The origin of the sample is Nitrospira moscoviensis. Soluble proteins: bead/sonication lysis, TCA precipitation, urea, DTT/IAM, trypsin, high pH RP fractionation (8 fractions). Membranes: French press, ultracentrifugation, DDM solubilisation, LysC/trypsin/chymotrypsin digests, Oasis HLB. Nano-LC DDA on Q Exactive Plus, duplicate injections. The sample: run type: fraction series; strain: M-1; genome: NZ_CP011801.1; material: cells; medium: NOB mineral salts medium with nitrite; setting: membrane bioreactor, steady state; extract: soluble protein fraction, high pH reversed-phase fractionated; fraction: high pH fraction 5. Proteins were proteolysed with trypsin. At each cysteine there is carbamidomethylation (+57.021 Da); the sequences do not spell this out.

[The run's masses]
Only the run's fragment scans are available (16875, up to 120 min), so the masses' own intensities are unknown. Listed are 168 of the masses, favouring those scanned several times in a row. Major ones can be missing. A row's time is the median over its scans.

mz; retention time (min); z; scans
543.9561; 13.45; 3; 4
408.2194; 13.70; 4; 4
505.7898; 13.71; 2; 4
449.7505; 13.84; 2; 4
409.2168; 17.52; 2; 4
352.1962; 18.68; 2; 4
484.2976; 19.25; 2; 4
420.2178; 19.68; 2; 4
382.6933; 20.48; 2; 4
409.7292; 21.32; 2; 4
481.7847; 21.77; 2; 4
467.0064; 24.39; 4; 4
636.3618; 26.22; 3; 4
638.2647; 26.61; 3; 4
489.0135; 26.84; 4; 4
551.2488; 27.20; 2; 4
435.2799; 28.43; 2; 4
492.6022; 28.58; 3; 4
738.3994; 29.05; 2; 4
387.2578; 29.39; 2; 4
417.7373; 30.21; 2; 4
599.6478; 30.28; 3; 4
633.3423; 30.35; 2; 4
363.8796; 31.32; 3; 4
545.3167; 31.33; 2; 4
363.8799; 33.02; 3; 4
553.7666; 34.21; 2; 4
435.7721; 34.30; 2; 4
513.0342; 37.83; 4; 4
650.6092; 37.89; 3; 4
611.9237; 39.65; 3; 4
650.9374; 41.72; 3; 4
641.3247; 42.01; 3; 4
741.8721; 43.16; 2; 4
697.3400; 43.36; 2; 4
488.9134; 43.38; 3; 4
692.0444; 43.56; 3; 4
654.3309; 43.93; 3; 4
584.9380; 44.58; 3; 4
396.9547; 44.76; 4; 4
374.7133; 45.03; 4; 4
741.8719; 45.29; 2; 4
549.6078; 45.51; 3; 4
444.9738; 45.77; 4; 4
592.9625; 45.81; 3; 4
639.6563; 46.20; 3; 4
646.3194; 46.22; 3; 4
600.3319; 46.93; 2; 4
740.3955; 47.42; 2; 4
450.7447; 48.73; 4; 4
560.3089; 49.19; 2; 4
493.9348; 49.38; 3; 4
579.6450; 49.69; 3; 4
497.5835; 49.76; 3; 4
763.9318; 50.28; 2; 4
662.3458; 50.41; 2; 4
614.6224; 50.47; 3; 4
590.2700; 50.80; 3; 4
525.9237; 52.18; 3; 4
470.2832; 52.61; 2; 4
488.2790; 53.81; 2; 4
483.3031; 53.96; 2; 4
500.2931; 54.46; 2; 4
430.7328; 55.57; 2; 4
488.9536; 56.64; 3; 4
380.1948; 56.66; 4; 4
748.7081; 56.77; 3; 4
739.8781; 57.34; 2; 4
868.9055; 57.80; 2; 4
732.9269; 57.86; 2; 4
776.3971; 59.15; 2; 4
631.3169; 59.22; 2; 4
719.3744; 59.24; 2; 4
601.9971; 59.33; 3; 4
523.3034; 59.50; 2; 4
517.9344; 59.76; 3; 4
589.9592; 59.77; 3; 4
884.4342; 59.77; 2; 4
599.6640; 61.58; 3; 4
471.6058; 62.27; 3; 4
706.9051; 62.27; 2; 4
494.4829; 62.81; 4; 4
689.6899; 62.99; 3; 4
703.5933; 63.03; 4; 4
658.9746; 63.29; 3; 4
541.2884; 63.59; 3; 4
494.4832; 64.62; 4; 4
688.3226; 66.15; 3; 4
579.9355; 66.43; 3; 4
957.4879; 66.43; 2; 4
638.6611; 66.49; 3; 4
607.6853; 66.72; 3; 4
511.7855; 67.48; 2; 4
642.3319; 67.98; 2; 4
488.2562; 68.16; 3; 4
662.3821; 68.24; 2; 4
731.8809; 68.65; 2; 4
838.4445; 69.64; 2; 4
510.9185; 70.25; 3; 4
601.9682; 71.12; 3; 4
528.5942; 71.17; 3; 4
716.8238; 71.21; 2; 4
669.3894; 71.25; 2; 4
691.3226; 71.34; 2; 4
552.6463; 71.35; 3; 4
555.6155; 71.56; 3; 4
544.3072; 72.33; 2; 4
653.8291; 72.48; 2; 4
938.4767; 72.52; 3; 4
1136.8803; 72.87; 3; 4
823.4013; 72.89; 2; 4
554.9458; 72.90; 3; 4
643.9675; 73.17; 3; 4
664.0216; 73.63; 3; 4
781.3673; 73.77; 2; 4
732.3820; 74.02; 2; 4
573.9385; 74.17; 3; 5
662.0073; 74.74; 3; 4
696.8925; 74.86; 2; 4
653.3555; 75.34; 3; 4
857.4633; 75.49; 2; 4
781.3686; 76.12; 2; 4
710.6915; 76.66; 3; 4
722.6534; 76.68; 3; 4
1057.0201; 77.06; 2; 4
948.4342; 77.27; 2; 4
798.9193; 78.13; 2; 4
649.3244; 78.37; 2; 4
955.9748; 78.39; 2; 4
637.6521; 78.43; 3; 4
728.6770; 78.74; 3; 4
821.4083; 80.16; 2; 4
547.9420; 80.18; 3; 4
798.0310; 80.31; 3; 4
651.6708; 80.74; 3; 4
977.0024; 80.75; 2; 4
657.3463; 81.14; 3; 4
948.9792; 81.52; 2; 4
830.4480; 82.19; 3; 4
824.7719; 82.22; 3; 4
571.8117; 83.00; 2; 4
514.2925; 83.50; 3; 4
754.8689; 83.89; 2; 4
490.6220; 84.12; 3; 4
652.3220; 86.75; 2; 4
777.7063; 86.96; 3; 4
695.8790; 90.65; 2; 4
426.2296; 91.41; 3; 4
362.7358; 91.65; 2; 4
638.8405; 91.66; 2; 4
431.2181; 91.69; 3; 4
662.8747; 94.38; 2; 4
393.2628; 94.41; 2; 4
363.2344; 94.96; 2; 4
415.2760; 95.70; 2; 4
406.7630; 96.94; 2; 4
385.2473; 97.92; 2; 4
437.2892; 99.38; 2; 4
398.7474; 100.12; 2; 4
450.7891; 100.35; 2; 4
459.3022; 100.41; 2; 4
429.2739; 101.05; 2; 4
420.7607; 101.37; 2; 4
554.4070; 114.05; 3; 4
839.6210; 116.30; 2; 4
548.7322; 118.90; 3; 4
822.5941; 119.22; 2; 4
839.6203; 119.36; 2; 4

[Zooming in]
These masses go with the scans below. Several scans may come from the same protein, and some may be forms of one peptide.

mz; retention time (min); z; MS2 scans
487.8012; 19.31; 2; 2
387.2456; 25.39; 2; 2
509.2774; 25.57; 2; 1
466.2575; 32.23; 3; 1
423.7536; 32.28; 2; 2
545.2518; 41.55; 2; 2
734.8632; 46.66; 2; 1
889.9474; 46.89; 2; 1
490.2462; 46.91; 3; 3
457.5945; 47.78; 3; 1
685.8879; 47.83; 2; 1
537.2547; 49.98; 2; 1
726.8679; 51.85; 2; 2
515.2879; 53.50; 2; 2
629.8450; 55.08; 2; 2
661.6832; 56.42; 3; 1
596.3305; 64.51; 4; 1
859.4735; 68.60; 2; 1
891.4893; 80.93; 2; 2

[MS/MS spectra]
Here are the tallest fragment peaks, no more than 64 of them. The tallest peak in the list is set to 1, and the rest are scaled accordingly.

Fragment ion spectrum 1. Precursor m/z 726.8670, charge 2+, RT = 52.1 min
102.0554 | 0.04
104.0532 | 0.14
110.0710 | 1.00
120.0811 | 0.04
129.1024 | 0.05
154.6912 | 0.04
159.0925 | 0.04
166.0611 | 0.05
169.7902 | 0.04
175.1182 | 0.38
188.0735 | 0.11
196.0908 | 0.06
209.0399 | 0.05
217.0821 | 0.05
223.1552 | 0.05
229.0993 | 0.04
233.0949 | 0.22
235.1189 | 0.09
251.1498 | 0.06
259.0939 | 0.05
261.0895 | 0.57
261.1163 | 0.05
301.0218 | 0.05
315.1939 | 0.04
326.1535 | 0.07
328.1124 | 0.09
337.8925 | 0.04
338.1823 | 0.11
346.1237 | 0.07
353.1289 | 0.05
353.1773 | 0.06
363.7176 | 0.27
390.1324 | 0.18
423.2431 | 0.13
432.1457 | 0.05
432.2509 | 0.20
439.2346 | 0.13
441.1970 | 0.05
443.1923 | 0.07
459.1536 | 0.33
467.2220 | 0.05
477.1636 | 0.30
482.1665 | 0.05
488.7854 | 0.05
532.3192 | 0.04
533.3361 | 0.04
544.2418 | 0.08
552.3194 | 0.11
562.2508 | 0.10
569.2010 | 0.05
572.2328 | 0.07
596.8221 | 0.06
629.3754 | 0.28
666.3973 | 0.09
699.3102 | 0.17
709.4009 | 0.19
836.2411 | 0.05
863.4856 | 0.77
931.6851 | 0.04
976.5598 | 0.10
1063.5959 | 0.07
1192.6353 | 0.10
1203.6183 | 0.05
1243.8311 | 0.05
Top hit: MEESIHPPMIIR
Confidence: very strong
Protein: Putative Tn7-like transposition protein C (NITMOv2_0118, A0A0K2G6J0)
Explained peaks:
102.0554  imm(E)
104.0532  imm(M)
110.0710  imm(H)
175.1182  y1
217.0821  int(ES)
223.1552  int(IH-CO)
229.0993  int(PM)
233.0949  a2
235.1189  int(HP)
251.1498  int(IH)
261.0895  b2
326.1535  int(PPM)
328.1124  int(EES-H2O)
338.1823  int(SIH)
346.1237  int(EES)
363.7176  y6++
390.1324  b3
432.2509  y7++
439.2346  int(PPMI)
459.1536  b4-H2O
467.2220  int(ESIH)
477.1636  b4
488.7854  y8++
532.3192  y4
552.3194  int(PPMII)
572.2328  b5-H2O
596.8221  y10++
629.3754  y5
709.4009  y6-NH3
863.4856  y7
976.5598  y8
1063.5959  y9
1192.6353  y10

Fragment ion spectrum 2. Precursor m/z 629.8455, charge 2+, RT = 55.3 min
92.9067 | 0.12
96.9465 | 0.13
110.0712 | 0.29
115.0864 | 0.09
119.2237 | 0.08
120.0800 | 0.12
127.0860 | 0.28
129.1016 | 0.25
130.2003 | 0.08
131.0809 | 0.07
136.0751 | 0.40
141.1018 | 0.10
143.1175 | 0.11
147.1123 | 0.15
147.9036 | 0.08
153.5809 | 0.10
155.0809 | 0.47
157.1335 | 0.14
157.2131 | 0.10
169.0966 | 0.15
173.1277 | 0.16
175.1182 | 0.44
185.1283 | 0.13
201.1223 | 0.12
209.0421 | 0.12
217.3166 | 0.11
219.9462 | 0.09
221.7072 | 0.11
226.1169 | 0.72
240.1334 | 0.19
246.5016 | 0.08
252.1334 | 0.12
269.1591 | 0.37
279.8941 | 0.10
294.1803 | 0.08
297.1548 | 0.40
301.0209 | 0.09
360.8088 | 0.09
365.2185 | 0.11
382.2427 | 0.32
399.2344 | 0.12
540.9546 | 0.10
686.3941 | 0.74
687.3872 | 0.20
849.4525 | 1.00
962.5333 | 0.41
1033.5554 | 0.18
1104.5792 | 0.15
Top hit: GPAALYGAAAQLR
Confidence: very strong
Protein: Tetraacyldisaccharide 4'-kinase (lpxK, A0A0K2GG44)
Explained peaks:
127.0860  a2
136.0751  imm(Y)
141.1018  int(PA-CO)
155.0809  b2
157.1335  int(AL-CO)
169.0966  int(PA)
175.1182  y1
185.1283  int(AL)
226.1169  b3
240.1334  int(PAA)
269.1591  a4
297.1548  b4
399.2344  y3-NH3
686.3941  y7
849.4525  y8
962.5333  y9

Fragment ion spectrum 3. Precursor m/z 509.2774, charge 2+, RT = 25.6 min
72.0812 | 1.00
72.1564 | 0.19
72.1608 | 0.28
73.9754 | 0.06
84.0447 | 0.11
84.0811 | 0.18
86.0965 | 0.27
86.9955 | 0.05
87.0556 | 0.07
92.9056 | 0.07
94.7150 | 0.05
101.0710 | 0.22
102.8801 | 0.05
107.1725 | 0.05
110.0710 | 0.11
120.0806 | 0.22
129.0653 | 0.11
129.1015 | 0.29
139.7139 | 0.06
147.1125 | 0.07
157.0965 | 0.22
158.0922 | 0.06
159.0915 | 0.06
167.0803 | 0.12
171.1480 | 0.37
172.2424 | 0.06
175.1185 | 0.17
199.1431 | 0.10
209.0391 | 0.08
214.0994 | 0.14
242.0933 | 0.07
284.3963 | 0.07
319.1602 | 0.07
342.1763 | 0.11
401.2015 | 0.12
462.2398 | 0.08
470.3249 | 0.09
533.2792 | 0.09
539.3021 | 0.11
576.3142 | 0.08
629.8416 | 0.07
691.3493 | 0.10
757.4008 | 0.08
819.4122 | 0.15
Top hit: VVQSAAWTR
Confidence: very strong
Protein: histidine kinase (NITMOv2_0155, A0A0K2G6N8)
Explained peaks:
72.0812  imm(V)
84.0447  imm(Q-NH3)
101.0710  imm(Q)
158.0922  y1-NH3
159.0915  imm(W)
171.1480  a2
175.1185  y1
199.1431  b2
401.2015  y7-H2O++
462.2398  y3
533.2792  y4
691.3493  y6
819.4122  y7

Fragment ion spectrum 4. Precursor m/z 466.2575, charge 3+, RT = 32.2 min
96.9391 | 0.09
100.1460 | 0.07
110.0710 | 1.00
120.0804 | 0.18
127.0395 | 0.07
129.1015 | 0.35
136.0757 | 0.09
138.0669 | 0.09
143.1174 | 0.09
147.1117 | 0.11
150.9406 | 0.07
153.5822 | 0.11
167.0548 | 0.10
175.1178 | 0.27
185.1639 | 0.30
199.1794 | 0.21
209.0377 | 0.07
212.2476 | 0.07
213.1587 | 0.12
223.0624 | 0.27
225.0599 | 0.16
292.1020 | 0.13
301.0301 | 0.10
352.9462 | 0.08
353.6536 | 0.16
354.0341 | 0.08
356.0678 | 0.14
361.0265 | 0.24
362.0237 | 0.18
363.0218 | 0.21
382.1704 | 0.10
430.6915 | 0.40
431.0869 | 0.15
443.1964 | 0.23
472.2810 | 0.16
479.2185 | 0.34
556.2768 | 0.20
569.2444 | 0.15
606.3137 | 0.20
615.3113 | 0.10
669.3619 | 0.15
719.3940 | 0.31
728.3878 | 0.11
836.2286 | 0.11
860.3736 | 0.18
Top hit: RGGGDIILNGPTAR
Confidence: strong
Protein: Aspartate 1-decarboxylase (panD, A0A0K2GFT2)
Explained peaks:
136.0757  b3++
175.1178  y1
443.1964  b5
556.2768  b6
615.3113  y6
669.3619  b7

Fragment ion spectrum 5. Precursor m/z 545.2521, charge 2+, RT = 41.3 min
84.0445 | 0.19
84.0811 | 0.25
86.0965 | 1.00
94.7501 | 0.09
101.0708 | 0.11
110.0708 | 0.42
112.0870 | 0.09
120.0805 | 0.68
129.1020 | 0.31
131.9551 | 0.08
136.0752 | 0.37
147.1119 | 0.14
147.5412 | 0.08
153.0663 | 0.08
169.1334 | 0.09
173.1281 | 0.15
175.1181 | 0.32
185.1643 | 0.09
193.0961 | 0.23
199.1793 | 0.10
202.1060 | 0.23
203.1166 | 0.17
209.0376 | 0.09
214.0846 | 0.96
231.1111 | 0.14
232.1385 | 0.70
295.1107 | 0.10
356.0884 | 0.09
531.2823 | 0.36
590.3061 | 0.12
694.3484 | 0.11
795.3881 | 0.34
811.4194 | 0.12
Top hit: FM[+15.9949]TYAIN[+0.9840]GR
Confidence: very strong
Protein: Aspartate 1-decarboxylase (panD, A0A0K2GFT2)
Explained peaks:
86.0965  imm(L/I)
112.0870  imm(R-NH3)
120.0805  imm(F)
136.0752  imm(Y)
175.1181  y1
231.1111  b2-CH4SO
232.1385  y2
295.1107  b2
531.2823  y5
694.3484  y6
795.3881  y7

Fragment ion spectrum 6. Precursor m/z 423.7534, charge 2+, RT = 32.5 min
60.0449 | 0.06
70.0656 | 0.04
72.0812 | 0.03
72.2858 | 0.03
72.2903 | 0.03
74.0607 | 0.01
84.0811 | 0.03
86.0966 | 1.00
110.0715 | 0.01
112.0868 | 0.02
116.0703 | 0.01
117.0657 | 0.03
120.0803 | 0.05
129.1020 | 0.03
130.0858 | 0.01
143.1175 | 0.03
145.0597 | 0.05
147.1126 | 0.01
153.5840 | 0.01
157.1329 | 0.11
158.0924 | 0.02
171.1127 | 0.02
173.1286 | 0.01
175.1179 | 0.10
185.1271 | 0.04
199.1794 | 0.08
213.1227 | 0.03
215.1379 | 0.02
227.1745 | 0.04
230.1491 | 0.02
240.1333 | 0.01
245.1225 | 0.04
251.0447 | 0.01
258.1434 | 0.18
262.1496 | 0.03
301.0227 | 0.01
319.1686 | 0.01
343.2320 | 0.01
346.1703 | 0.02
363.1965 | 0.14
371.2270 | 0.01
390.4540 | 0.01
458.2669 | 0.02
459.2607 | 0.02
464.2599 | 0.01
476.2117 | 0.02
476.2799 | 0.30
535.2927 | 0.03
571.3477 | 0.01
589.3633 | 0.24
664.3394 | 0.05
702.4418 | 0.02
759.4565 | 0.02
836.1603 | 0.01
Top hit: SGLLLTSR
Confidence: very strong
Protein: Beta sliding clamp (dnaN, A0A0K2G663)
Explained peaks:
60.0449  a1
74.0607  imm(T)
86.0966  imm(L/I)
112.0868  imm(R-NH3)
117.0657  a2
143.1175  int(GL-CO)
145.0597  b2
158.0924  y1-NH3
171.1127  int(GL)
175.1179  y1
199.1794  int(LL-CO)
215.1379  int(LT)
227.1745  int(LL)
230.1491  a3
240.1333  b3-H2O
245.1225  y2-NH3
258.1434  b3
262.1496  y2
343.2320  a4
346.1703  y3-NH3
363.1965  y3
371.2270  b4
458.2669  y4-H2O
476.2799  y4
571.3477  y5-H2O
589.3633  y5
702.4418  y6

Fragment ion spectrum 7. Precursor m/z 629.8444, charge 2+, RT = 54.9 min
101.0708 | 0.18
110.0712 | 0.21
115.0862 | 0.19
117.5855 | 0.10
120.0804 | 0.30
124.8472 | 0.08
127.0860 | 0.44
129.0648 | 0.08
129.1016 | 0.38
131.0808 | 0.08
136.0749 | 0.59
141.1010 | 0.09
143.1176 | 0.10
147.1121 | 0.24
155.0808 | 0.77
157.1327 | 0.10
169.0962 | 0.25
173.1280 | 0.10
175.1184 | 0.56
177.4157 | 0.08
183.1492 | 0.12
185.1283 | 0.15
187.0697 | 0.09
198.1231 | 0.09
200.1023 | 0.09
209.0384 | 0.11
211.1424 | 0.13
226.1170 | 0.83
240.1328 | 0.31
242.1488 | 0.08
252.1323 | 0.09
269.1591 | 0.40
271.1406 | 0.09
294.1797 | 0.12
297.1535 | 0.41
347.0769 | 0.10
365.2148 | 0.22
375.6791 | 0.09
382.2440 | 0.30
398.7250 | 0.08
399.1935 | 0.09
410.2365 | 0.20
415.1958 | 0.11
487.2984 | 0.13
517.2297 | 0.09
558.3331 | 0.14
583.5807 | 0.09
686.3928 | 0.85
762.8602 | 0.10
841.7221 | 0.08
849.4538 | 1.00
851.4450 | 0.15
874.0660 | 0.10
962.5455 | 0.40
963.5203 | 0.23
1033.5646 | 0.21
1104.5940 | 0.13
The same precursor as scan 2 and at about the same time. Shared peaks include scan 2's b2, b3, b4, y1, y7, y8 and y9.
Top hit: GPAALYGAAAQLR
Confidence: very strong
Protein: Tetraacyldisaccharide 4'-kinase (lpxK, A0A0K2GG44)
Explained peaks:
101.0708  imm(Q)
127.0860  a2
129.0648  int(GA)
136.0749  imm(Y)
141.1010  int(PA-CO)
155.0808  b2
157.1327  int(AL-CO)
169.0962  int(PA)
175.1184  y1
185.1283  int(AL)
198.1231  a3
200.1023  int(AQ)
226.1170  b3
240.1328  int(PAA)
242.1488  int(QL)
269.1591  a4
271.1406  int(AAQ)
297.1535  b4
382.2440  a5
410.2365  b5
487.2984  y4
558.3331  y5
686.3928  y7
849.4538  y8
962.5455  y9
1033.5646  y10
1104.5940  y11

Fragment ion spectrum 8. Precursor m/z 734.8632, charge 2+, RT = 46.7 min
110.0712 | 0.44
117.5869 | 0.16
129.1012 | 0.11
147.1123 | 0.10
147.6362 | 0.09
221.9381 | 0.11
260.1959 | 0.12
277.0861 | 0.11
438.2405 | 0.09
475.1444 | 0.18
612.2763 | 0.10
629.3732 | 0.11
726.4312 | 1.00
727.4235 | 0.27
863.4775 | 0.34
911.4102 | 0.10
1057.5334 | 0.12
Compared with scan 1, the neutral mass is about 15.99 Da heavier. Shared peaks include that scan's y5 and y7. Moved by the same mass: that scan's b2 to 277.0861.
Top hit: M[+15.9949]EESIHPPMIIR
Confidence: strong
Protein: Putative Tn7-like transposition protein C (NITMOv2_0118, A0A0K2G6J0)
Explained peaks:
110.0712  imm(H)
277.0861  b2
475.1444  b4-H2O
629.3732  y5
726.4312  y6
863.4775  y7

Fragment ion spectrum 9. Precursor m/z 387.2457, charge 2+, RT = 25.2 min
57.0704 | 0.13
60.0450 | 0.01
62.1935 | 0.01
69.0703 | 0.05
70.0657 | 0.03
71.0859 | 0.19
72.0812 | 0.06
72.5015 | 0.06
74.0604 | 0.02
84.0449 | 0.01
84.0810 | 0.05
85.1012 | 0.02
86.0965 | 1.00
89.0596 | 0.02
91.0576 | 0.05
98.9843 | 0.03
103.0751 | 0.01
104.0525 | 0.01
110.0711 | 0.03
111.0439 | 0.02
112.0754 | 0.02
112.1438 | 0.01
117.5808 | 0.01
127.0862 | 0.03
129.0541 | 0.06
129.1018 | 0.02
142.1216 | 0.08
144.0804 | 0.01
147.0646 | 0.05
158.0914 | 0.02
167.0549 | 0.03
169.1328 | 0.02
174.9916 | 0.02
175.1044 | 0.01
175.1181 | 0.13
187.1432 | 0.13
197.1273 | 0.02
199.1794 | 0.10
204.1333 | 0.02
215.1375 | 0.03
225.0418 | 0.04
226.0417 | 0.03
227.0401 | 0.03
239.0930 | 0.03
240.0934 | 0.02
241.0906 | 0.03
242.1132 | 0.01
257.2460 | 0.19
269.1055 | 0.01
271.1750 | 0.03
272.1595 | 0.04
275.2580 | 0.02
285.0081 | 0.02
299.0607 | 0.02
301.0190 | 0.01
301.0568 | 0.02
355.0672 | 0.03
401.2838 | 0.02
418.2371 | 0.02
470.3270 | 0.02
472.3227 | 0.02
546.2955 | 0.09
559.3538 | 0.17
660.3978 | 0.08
Top hit: ITSALIR
Confidence: very strong
Protein: Putative Tn7-like transposition protein C (NITMOv2_0118, A0A0K2G6J0)
Explained peaks:
60.0450  imm(S)
74.0604  imm(T)
86.0965  imm(L/I)
158.0914  y1-NH3
175.1181  y1
187.1432  a2
197.1273  b2-H2O
215.1375  b2
271.1750  y2-NH3
272.1595  int(SAL)
401.2838  y3
472.3227  y4
559.3538  y5
660.3978  y6

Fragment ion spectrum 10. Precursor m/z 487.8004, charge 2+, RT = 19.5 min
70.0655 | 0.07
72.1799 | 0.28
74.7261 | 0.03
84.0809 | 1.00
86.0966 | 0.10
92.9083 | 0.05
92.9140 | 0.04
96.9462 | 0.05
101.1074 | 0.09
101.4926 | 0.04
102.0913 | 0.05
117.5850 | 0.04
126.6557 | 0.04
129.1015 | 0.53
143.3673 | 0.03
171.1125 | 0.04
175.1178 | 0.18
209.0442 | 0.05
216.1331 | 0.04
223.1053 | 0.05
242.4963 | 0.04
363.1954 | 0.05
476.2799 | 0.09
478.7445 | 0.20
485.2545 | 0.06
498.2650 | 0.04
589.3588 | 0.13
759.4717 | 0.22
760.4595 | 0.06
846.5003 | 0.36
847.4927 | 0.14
Relative to scan 6, this peptide measures about 128.09 Da heavier. Shared peaks include scan 6's y1, y3, y4 and y5.
Top hit: KSGLLLTSR
Confidence: very strong
Protein: Beta sliding clamp (dnaN, A0A0K2G663)
Explained peaks:
84.0809  imm(K-NH3)
86.0966  imm(L/I)
101.1074  a1
175.1178  y1
216.1331  b2
363.1954  y3
476.2799  y4
589.3588  y5
759.4717  y7
846.5003  y8

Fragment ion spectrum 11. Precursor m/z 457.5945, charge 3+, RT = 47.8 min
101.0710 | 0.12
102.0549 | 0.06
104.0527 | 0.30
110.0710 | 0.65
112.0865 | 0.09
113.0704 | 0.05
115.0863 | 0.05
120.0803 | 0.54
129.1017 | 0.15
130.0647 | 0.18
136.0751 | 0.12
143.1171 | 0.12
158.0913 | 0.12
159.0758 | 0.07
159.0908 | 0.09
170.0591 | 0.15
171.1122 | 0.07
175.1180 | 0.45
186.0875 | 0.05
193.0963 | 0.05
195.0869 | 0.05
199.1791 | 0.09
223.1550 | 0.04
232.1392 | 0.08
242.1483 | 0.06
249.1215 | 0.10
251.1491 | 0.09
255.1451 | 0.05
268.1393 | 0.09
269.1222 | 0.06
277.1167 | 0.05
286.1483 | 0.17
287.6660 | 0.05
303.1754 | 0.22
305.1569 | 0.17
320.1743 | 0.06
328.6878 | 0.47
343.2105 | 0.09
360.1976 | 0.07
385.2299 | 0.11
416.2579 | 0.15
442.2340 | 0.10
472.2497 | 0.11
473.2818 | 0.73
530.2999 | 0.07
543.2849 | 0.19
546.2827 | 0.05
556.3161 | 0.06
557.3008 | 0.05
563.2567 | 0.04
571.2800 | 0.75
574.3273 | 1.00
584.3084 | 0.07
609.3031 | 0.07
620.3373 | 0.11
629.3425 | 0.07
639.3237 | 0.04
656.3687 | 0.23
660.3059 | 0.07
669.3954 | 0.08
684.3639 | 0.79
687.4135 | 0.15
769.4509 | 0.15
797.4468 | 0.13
Top hit: IGRDELLTGLQR
Confidence: very strong
Protein: Beta sliding clamp (dnaN, A0A0K2G663)
Explained peaks:
101.0710  imm(Q)
102.0549  imm(E)
112.0865  imm(R-NH3)
143.1171  a2
158.0913  y1-NH3
159.0758  int(TG)
171.1122  b2
175.1180  y1
242.1483  int(LQ)
286.1483  b5++
287.6660  y5++
303.1754  y2
416.2579  y3
442.2340  b4
473.2818  y4
543.2849  a5
556.3161  y5-H2O
557.3008  y5-NH3
571.2800  b5
574.3273  y5
620.3373  y11-H2O++
629.3425  y11++
656.3687  a6
669.3954  y6-H2O
684.3639  b6
687.4135  y6
769.4509  a7
797.4468  b7

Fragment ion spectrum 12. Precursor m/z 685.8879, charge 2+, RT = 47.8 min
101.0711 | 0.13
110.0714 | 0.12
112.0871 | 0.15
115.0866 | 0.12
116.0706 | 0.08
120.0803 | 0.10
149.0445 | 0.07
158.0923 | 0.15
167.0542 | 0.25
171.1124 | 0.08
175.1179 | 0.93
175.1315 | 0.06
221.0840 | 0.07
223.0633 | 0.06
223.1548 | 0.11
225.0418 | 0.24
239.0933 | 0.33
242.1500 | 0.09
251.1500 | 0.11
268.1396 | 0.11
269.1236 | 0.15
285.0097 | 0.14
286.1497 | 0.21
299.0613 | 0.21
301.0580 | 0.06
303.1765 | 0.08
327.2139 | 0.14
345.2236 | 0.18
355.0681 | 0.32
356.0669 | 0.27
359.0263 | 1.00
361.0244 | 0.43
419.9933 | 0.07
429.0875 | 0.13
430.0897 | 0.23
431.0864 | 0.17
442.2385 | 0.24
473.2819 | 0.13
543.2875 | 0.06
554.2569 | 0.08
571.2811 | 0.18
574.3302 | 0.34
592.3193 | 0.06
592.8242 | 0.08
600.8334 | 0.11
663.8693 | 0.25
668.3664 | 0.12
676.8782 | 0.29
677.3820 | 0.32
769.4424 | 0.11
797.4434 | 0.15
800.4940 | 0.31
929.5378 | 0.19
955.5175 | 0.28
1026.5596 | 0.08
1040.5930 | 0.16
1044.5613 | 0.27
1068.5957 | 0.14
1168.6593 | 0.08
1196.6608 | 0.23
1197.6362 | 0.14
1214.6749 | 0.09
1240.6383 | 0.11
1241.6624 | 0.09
The same neutral mass as scan 11, in a different charge state and at about the same time. The peaks in common include that scan's b2, b4, b5, b7, y1, y2, y4 and y5.
Top hit: IGRDELLTGLQR
Confidence: very strong
Protein: Beta sliding clamp (dnaN, A0A0K2G663)
Explained peaks:
101.0711  imm(Q)
112.0871  imm(R-NH3)
158.0923  y1-NH3
171.1124  b2
175.1179  y1
242.1500  int(LQ)
286.1497  y2-NH3
303.1765  y2
327.2139  b3
442.2385  b4
473.2819  y4
543.2875  a5
554.2569  b5-NH3
571.2811  b5
574.3302  y5
592.3193  y10-NH3++
592.8242  y10-NH3++ iso1
600.8334  y10++
676.8782  prec-H2O++
677.3820  prec-NH3++
797.4434  b7
800.4940  y7
929.5378  y8
955.5175  b9
1026.5596  y9-H2O
1044.5613  y9
1068.5957  b10
1168.6593  a11
1196.6608  b11

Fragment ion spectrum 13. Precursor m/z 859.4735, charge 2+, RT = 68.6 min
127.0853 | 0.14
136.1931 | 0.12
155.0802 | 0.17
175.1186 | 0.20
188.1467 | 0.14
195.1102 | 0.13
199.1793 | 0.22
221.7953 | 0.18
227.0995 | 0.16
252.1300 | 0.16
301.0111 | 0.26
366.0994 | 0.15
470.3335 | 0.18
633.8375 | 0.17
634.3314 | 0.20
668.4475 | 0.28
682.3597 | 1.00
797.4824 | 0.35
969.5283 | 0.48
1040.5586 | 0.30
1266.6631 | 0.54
Top hit: LLAGPPEAGDEPVLIAR
Confidence: strong
Protein: Tetraacyldisaccharide 4'-kinase (lpxK, A0A0K2GG44)
Explained peaks:
127.0853  int(GP-CO)
155.0802  int(GP)
175.1186  y1
195.1102  int(PP)
199.1793  a2
227.0995  int(PE)
633.8375  y12++
668.4475  y6
682.3597  y13++
797.4824  y7
969.5283  y9
1040.5586  y10
1266.6631  y12

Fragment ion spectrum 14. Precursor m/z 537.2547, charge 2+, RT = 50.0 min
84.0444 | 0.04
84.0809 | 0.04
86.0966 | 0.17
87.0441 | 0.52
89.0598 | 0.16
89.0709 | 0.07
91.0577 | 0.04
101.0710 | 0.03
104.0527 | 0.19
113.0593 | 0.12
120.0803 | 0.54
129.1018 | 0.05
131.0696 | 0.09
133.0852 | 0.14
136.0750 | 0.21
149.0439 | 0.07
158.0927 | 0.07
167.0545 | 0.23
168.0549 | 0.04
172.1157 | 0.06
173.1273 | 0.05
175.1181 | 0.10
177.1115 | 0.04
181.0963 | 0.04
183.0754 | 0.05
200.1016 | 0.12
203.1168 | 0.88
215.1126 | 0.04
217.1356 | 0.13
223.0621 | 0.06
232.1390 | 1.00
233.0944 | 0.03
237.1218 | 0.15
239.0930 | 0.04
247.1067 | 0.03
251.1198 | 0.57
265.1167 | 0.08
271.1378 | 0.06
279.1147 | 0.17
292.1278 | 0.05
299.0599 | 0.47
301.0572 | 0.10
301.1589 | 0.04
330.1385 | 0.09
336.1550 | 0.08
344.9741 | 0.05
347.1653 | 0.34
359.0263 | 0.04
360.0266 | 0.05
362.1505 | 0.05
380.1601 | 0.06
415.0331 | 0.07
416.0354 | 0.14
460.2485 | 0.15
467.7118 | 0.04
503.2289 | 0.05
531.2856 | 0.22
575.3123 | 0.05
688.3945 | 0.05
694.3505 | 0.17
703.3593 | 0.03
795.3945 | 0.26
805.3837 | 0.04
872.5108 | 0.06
Relative to scan 5, this peptide measures about 15.99 Da lighter. Recurring here: that scan's y1, y2, y5, y6 and y7. Moved by the same mass: scan 5's b2 to 279.1147.
Top hit: FMTYAIN[+0.9840]GR
Confidence: very strong
Protein: Aspartate 1-decarboxylase (panD, A0A0K2GFT2)
Explained peaks:
86.0966  imm(L/I)
104.0527  imm(M)
120.0803  imm(F)
136.0750  imm(Y)
158.0927  y1-NH3
175.1181  y1
215.1126  y2-NH3
232.1390  y2
233.0944  int(MT)
237.1218  int(TY-CO)
247.1067  int(TY-H2O)
251.1198  a2
265.1167  int(TY)
279.1147  b2
330.1385  y3-NH3
336.1550  int(TYA)
347.1653  y3
362.1505  b3-H2O
380.1601  b3
460.2485  y4
531.2856  y5
694.3505  y6
795.3945  y7

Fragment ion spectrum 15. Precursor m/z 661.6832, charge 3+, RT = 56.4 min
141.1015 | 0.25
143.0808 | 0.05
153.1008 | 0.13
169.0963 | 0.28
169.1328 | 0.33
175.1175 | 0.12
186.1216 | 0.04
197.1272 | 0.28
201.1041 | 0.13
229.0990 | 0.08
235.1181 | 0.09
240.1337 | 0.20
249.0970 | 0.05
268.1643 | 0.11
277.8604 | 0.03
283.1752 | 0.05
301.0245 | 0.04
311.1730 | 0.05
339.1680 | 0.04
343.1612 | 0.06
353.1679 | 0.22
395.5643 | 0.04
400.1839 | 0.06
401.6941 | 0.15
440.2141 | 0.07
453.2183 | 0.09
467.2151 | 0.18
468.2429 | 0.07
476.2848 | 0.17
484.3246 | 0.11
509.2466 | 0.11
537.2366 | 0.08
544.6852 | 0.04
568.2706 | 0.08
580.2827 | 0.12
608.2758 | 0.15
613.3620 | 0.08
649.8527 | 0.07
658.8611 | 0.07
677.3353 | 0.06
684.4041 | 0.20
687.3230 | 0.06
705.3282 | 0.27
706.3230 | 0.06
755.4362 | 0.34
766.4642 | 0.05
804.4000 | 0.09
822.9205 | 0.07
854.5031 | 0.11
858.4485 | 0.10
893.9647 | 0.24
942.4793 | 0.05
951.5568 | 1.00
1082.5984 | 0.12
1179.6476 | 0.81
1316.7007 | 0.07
Top hit: VPAAAEQHPMPVAAEVLRP
Confidence: very strong
Protein: NADH-quinone oxidoreductase, membrane subunit M (nuoM, A0A0K2G7P2)
Explained peaks:
141.1015  int(PA-CO)
143.0808  int(AA)
169.0963  int(PA)
169.1328  a2
197.1272  b2
201.1041  int(PM-CO)
229.0990  int(PM)
235.1181  int(HP)
240.1337  int(PAA)
268.1643  b3
343.1612  int(AAAE)
400.1839  int(AAEQ)
440.2141  int(PAAAE)
468.2429  int(PVAAE)
476.2848  y9++
484.3246  y4
568.2706  int(PAAAEQ)
613.3620  y5
649.8527  y12-H2O++
658.8611  y12++
677.3353  b14-NH3++
684.4041  y6
755.4362  y7
804.4000  b8
822.9205  y15++
854.5031  y8
858.4485  y16++
893.9647  y17++
942.4793  y18++
951.5568  y9
1082.5984  y10
1179.6476  y11
1316.7007  y12

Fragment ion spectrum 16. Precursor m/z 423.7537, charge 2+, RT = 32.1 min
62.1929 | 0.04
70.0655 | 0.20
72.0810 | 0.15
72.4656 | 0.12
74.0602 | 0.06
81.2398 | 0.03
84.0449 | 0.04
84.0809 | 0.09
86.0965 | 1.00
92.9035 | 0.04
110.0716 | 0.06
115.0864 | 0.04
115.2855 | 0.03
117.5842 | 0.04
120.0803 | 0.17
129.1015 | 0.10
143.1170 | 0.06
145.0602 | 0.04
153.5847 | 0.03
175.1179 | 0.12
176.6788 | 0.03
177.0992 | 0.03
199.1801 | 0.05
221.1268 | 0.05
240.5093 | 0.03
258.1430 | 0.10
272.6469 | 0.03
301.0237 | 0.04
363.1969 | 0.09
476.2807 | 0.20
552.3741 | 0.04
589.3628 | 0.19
The same precursor as scan 6 and at about the same time. Shared peaks include that scan's b2, b3, y1, y3, y4 and y5.
Top hit: SGLLLTSR
Confidence: very strong
Protein: Beta sliding clamp (dnaN, A0A0K2G663)
Explained peaks:
74.0602  imm(T)
86.0965  imm(L/I)
145.0602  b2
175.1179  y1
258.1430  b3
363.1969  y3
476.2807  y4
589.3628  y5

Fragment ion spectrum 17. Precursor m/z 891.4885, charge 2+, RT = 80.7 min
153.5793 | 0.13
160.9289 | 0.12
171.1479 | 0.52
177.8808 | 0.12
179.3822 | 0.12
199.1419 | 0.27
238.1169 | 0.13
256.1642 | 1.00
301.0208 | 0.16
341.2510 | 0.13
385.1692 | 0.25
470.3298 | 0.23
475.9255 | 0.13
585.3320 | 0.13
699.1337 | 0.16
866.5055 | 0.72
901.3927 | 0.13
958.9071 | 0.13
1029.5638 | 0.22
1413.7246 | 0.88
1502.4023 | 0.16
Top hit: VVGLPSAEYPALPAIER
Confidence: strong
Protein: Beta sliding clamp (dnaN, A0A0K2G663)
Explained peaks:
171.1479  a2
199.1419  b2
256.1642  b3
385.1692  int(PSAE)
585.3320  y5
866.5055  y8
1029.5638  y9
1413.7246  y13

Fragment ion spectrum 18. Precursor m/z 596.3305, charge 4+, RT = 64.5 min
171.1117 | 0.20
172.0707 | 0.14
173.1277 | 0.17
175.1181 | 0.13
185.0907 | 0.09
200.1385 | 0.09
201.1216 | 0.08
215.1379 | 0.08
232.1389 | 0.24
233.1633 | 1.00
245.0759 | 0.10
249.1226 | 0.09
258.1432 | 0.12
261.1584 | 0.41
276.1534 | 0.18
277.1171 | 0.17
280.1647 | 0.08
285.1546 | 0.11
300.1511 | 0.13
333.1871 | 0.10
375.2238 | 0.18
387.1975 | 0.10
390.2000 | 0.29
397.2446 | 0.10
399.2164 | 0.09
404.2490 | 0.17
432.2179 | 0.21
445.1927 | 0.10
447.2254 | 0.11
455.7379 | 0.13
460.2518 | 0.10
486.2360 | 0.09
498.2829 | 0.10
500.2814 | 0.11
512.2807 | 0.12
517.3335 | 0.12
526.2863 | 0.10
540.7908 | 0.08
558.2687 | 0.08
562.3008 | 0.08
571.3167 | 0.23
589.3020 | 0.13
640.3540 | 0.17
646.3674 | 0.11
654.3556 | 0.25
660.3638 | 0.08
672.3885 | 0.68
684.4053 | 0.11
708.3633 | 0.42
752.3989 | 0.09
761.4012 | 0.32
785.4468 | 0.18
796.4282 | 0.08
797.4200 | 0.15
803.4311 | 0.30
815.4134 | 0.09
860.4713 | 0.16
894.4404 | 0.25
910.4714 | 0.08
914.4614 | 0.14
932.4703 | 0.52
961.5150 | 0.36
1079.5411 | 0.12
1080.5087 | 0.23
Top hit: GLVAAAPLGFVAIEAGWVVTEVGR
Confidence: weak
Protein: Cytochrome bd oxidase subunit I (NITMOv2_2587, A0A0K2GDH0), if the peptide is right
Explained peaks:
171.1117  b2
175.1181  y1
232.1389  y2
460.2518  y4
660.3638  y6
Likely interfering peptide: LGEWLYAEGR [z=2] - b3 300.1511, y4 432.2179, y6 708.3633, y7 894.4404, y9 1080.5087

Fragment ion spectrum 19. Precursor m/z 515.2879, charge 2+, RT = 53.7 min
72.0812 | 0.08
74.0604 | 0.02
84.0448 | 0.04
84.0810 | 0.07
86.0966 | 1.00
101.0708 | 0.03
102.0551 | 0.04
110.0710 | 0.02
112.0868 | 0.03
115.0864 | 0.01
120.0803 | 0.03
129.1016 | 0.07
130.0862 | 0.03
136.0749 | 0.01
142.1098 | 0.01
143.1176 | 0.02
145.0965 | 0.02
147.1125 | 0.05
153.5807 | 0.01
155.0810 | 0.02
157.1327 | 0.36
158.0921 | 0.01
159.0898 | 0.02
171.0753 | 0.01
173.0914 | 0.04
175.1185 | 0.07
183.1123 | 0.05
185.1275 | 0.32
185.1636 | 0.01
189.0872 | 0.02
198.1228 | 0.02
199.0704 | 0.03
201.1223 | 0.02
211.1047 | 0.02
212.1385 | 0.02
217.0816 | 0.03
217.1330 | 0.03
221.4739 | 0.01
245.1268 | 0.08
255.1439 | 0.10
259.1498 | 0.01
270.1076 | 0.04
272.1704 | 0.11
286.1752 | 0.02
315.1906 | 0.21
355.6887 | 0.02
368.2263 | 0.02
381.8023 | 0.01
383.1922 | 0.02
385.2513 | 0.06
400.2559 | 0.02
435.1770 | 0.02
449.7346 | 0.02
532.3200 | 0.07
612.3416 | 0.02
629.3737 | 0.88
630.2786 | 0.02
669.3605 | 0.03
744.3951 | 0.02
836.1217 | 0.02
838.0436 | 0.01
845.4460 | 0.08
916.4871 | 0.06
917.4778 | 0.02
Top hit: IATDPFLPR
Confidence: very strong
Protein: Lipoprotein (NITMOv2_0999, A0A0K2G8Z2)
Explained peaks:
74.0604  imm(T)
86.0966  imm(L/I)
112.0868  imm(R-NH3)
120.0803  imm(F)
145.0965  int(AT-CO)
155.0810  int(AT-H2O)
157.1327  a2
158.0921  y1-NH3
173.0914  int(AT)
175.1185  y1
185.1275  b2
189.0872  int(TD-CO)
199.0704  int(TD-H2O)
217.0816  int(TD)
217.1330  int(PF-CO)
245.1268  int(PF)
255.1439  y2-NH3
272.1704  y2
286.1752  b3
315.1906  y5++
368.2263  y3-NH3
383.1922  b4-H2O
385.2513  y3
449.7346  y8-H2O++
532.3200  y4
612.3416  y5-NH3
629.3737  y5
744.3951  y6
845.4460  y7
916.4871  y8

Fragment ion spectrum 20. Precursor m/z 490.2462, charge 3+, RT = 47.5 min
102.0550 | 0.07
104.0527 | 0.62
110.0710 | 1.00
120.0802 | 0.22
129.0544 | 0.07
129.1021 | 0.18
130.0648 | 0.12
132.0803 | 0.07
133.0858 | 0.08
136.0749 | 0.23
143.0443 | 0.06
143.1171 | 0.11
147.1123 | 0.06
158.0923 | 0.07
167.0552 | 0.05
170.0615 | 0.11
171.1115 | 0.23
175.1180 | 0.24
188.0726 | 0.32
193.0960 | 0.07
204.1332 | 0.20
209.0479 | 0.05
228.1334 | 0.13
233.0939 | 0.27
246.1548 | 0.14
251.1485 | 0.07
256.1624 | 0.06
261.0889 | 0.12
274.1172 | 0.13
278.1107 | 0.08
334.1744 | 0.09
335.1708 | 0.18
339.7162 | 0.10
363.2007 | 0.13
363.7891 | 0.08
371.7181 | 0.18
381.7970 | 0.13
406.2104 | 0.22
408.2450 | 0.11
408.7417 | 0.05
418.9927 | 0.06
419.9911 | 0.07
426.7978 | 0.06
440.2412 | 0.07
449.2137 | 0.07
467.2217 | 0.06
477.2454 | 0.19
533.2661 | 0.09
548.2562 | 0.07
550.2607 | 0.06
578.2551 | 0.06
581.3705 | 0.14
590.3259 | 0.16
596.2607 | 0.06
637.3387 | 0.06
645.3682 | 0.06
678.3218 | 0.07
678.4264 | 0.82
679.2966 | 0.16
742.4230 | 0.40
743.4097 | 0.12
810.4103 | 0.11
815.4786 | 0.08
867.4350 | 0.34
Compared with scan 1, the neutral mass is about 16.00 Da heavier. The peaks in common include that scan's b2 and y1. Shifted by that mass, divided by the ion's charge: scan 1's y5 to 645.3682, y6++ to 371.7181, y7++ to 440.2412.
Top hit: MEESIHPPM[+15.9949]IIR
Confidence: strong
Protein: Putative Tn7-like transposition protein C (NITMOv2_0118, A0A0K2G6J0)
Explained peaks:
102.0550  imm(E)
104.0527  imm(M)
110.0710  imm(H)
158.0923  y1-NH3
175.1180  y1
233.0939  a2
261.0889  b2
339.7162  y6-CH4SO++
363.2007  y6-NH3++
371.7181  y6++
408.2450  y7-CH4SO++
440.2412  y7++
467.2217  int(ESIH)
581.3705  y5-CH4SO
645.3682  y5
678.4264  y6-CH4SO
742.4230  y6
815.4786  y7-CH4SO
Likely interfering peptide: LGGYLAAMGK [z=2] - y1 147.1123, b2 171.1115, y2 204.1332, b3 228.1334, y3 335.1708, y4 406.2104, y5 477.2454, y6 590.3259, y8 810.4103, y9 867.4350

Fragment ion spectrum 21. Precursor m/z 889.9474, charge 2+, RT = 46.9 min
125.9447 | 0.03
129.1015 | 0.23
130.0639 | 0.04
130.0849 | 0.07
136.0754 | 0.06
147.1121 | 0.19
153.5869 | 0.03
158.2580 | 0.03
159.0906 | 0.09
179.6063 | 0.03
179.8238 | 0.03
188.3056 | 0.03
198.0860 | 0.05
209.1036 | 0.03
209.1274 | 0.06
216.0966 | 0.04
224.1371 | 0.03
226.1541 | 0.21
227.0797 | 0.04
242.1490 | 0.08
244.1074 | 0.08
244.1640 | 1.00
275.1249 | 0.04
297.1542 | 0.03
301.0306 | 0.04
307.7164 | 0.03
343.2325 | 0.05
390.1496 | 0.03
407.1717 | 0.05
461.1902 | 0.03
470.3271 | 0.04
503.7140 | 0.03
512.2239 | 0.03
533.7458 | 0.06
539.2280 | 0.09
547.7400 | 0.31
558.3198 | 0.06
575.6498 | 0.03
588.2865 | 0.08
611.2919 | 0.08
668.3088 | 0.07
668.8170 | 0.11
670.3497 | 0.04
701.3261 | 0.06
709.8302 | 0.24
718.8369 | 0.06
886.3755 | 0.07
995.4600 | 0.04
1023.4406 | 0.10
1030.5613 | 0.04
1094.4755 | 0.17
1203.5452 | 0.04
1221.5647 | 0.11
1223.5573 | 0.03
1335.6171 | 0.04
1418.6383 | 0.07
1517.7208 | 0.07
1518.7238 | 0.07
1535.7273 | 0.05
Top hit: no peptide assigned

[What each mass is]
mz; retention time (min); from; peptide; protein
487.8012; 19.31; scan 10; KSGLLLTSR; dnaN
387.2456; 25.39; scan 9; ITSALIR; Putative Tn7-like transposition protein C (A0A0K2G6J0)
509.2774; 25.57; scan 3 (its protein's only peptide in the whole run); VVQSAAWTR; histidine kinase (A0A0K2G6N8) (rests on one peptide)
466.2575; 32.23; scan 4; RGGGDIILNGPTAR; panD
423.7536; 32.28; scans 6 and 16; SGLLLTSR; dnaN
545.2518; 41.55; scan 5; FM[+15.9949]TYAIN[+0.9840]GR; panD
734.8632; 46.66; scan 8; M[+15.9949]EESIHPPMIIR; Putative Tn7-like transposition protein C (A0A0K2G6J0)
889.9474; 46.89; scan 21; unknown; -
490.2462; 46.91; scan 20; MEESIHPPM[+15.9949]IIR; Putative Tn7-like transposition protein C (A0A0K2G6J0)
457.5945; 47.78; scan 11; IGRDELLTGLQR; dnaN
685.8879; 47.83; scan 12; IGRDELLTGLQR; dnaN
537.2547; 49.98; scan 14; FMTYAIN[+0.9840]GR; panD
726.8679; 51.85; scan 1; MEESIHPPMIIR; Putative Tn7-like transposition protein C (A0A0K2G6J0)
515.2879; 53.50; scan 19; IATDPFLPR; Lipoprotein (A0A0K2G8Z2)
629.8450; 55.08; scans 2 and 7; GPAALYGAAAQLR; lpxK
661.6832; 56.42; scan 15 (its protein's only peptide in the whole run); VPAAAEQHPMPVAAEVLRP; nuoM (rests on one peptide)
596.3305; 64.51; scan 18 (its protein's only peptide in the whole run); GLVAAAPLGFVAIEAGWVVTEVGR (only a guess); Cytochrome bd oxidase subunit I (A0A0K2GDH0), if the peptide is right (rests on one peptide)
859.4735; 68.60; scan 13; LLAGPPEAGDEPVLIAR; lpxK
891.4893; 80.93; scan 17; VVGLPSAEYPALPAIER; dnaN

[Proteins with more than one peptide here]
- Scans 1, 8, 9 and 20: 2 peptides of Putative Tn7-like transposition protein C (NITMOv2_0118, A0A0K2G6J0). These scans cover residues 1-12 and 376-382 of its 530 residues.
- Scans 2, 7 and 13: 2 peptides of Tetraacyldisaccharide 4'-kinase (lpxK, A0A0K2GG44). These scans cover residues 16-28 and 101-117 of its 354 residues.
- Scans 4, 5 and 14: 2 peptides of Aspartate 1-decarboxylase (panD, A0A0K2GFT2). These scans cover residues 55-77 of its 118 residues.
- Scans 6, 10, 11, 12, 16 and 17: 4 peptides of Beta sliding clamp (dnaN, A0A0K2G663). These scans cover residues 5-16, 107-123 and 236-244 of its 375 residues.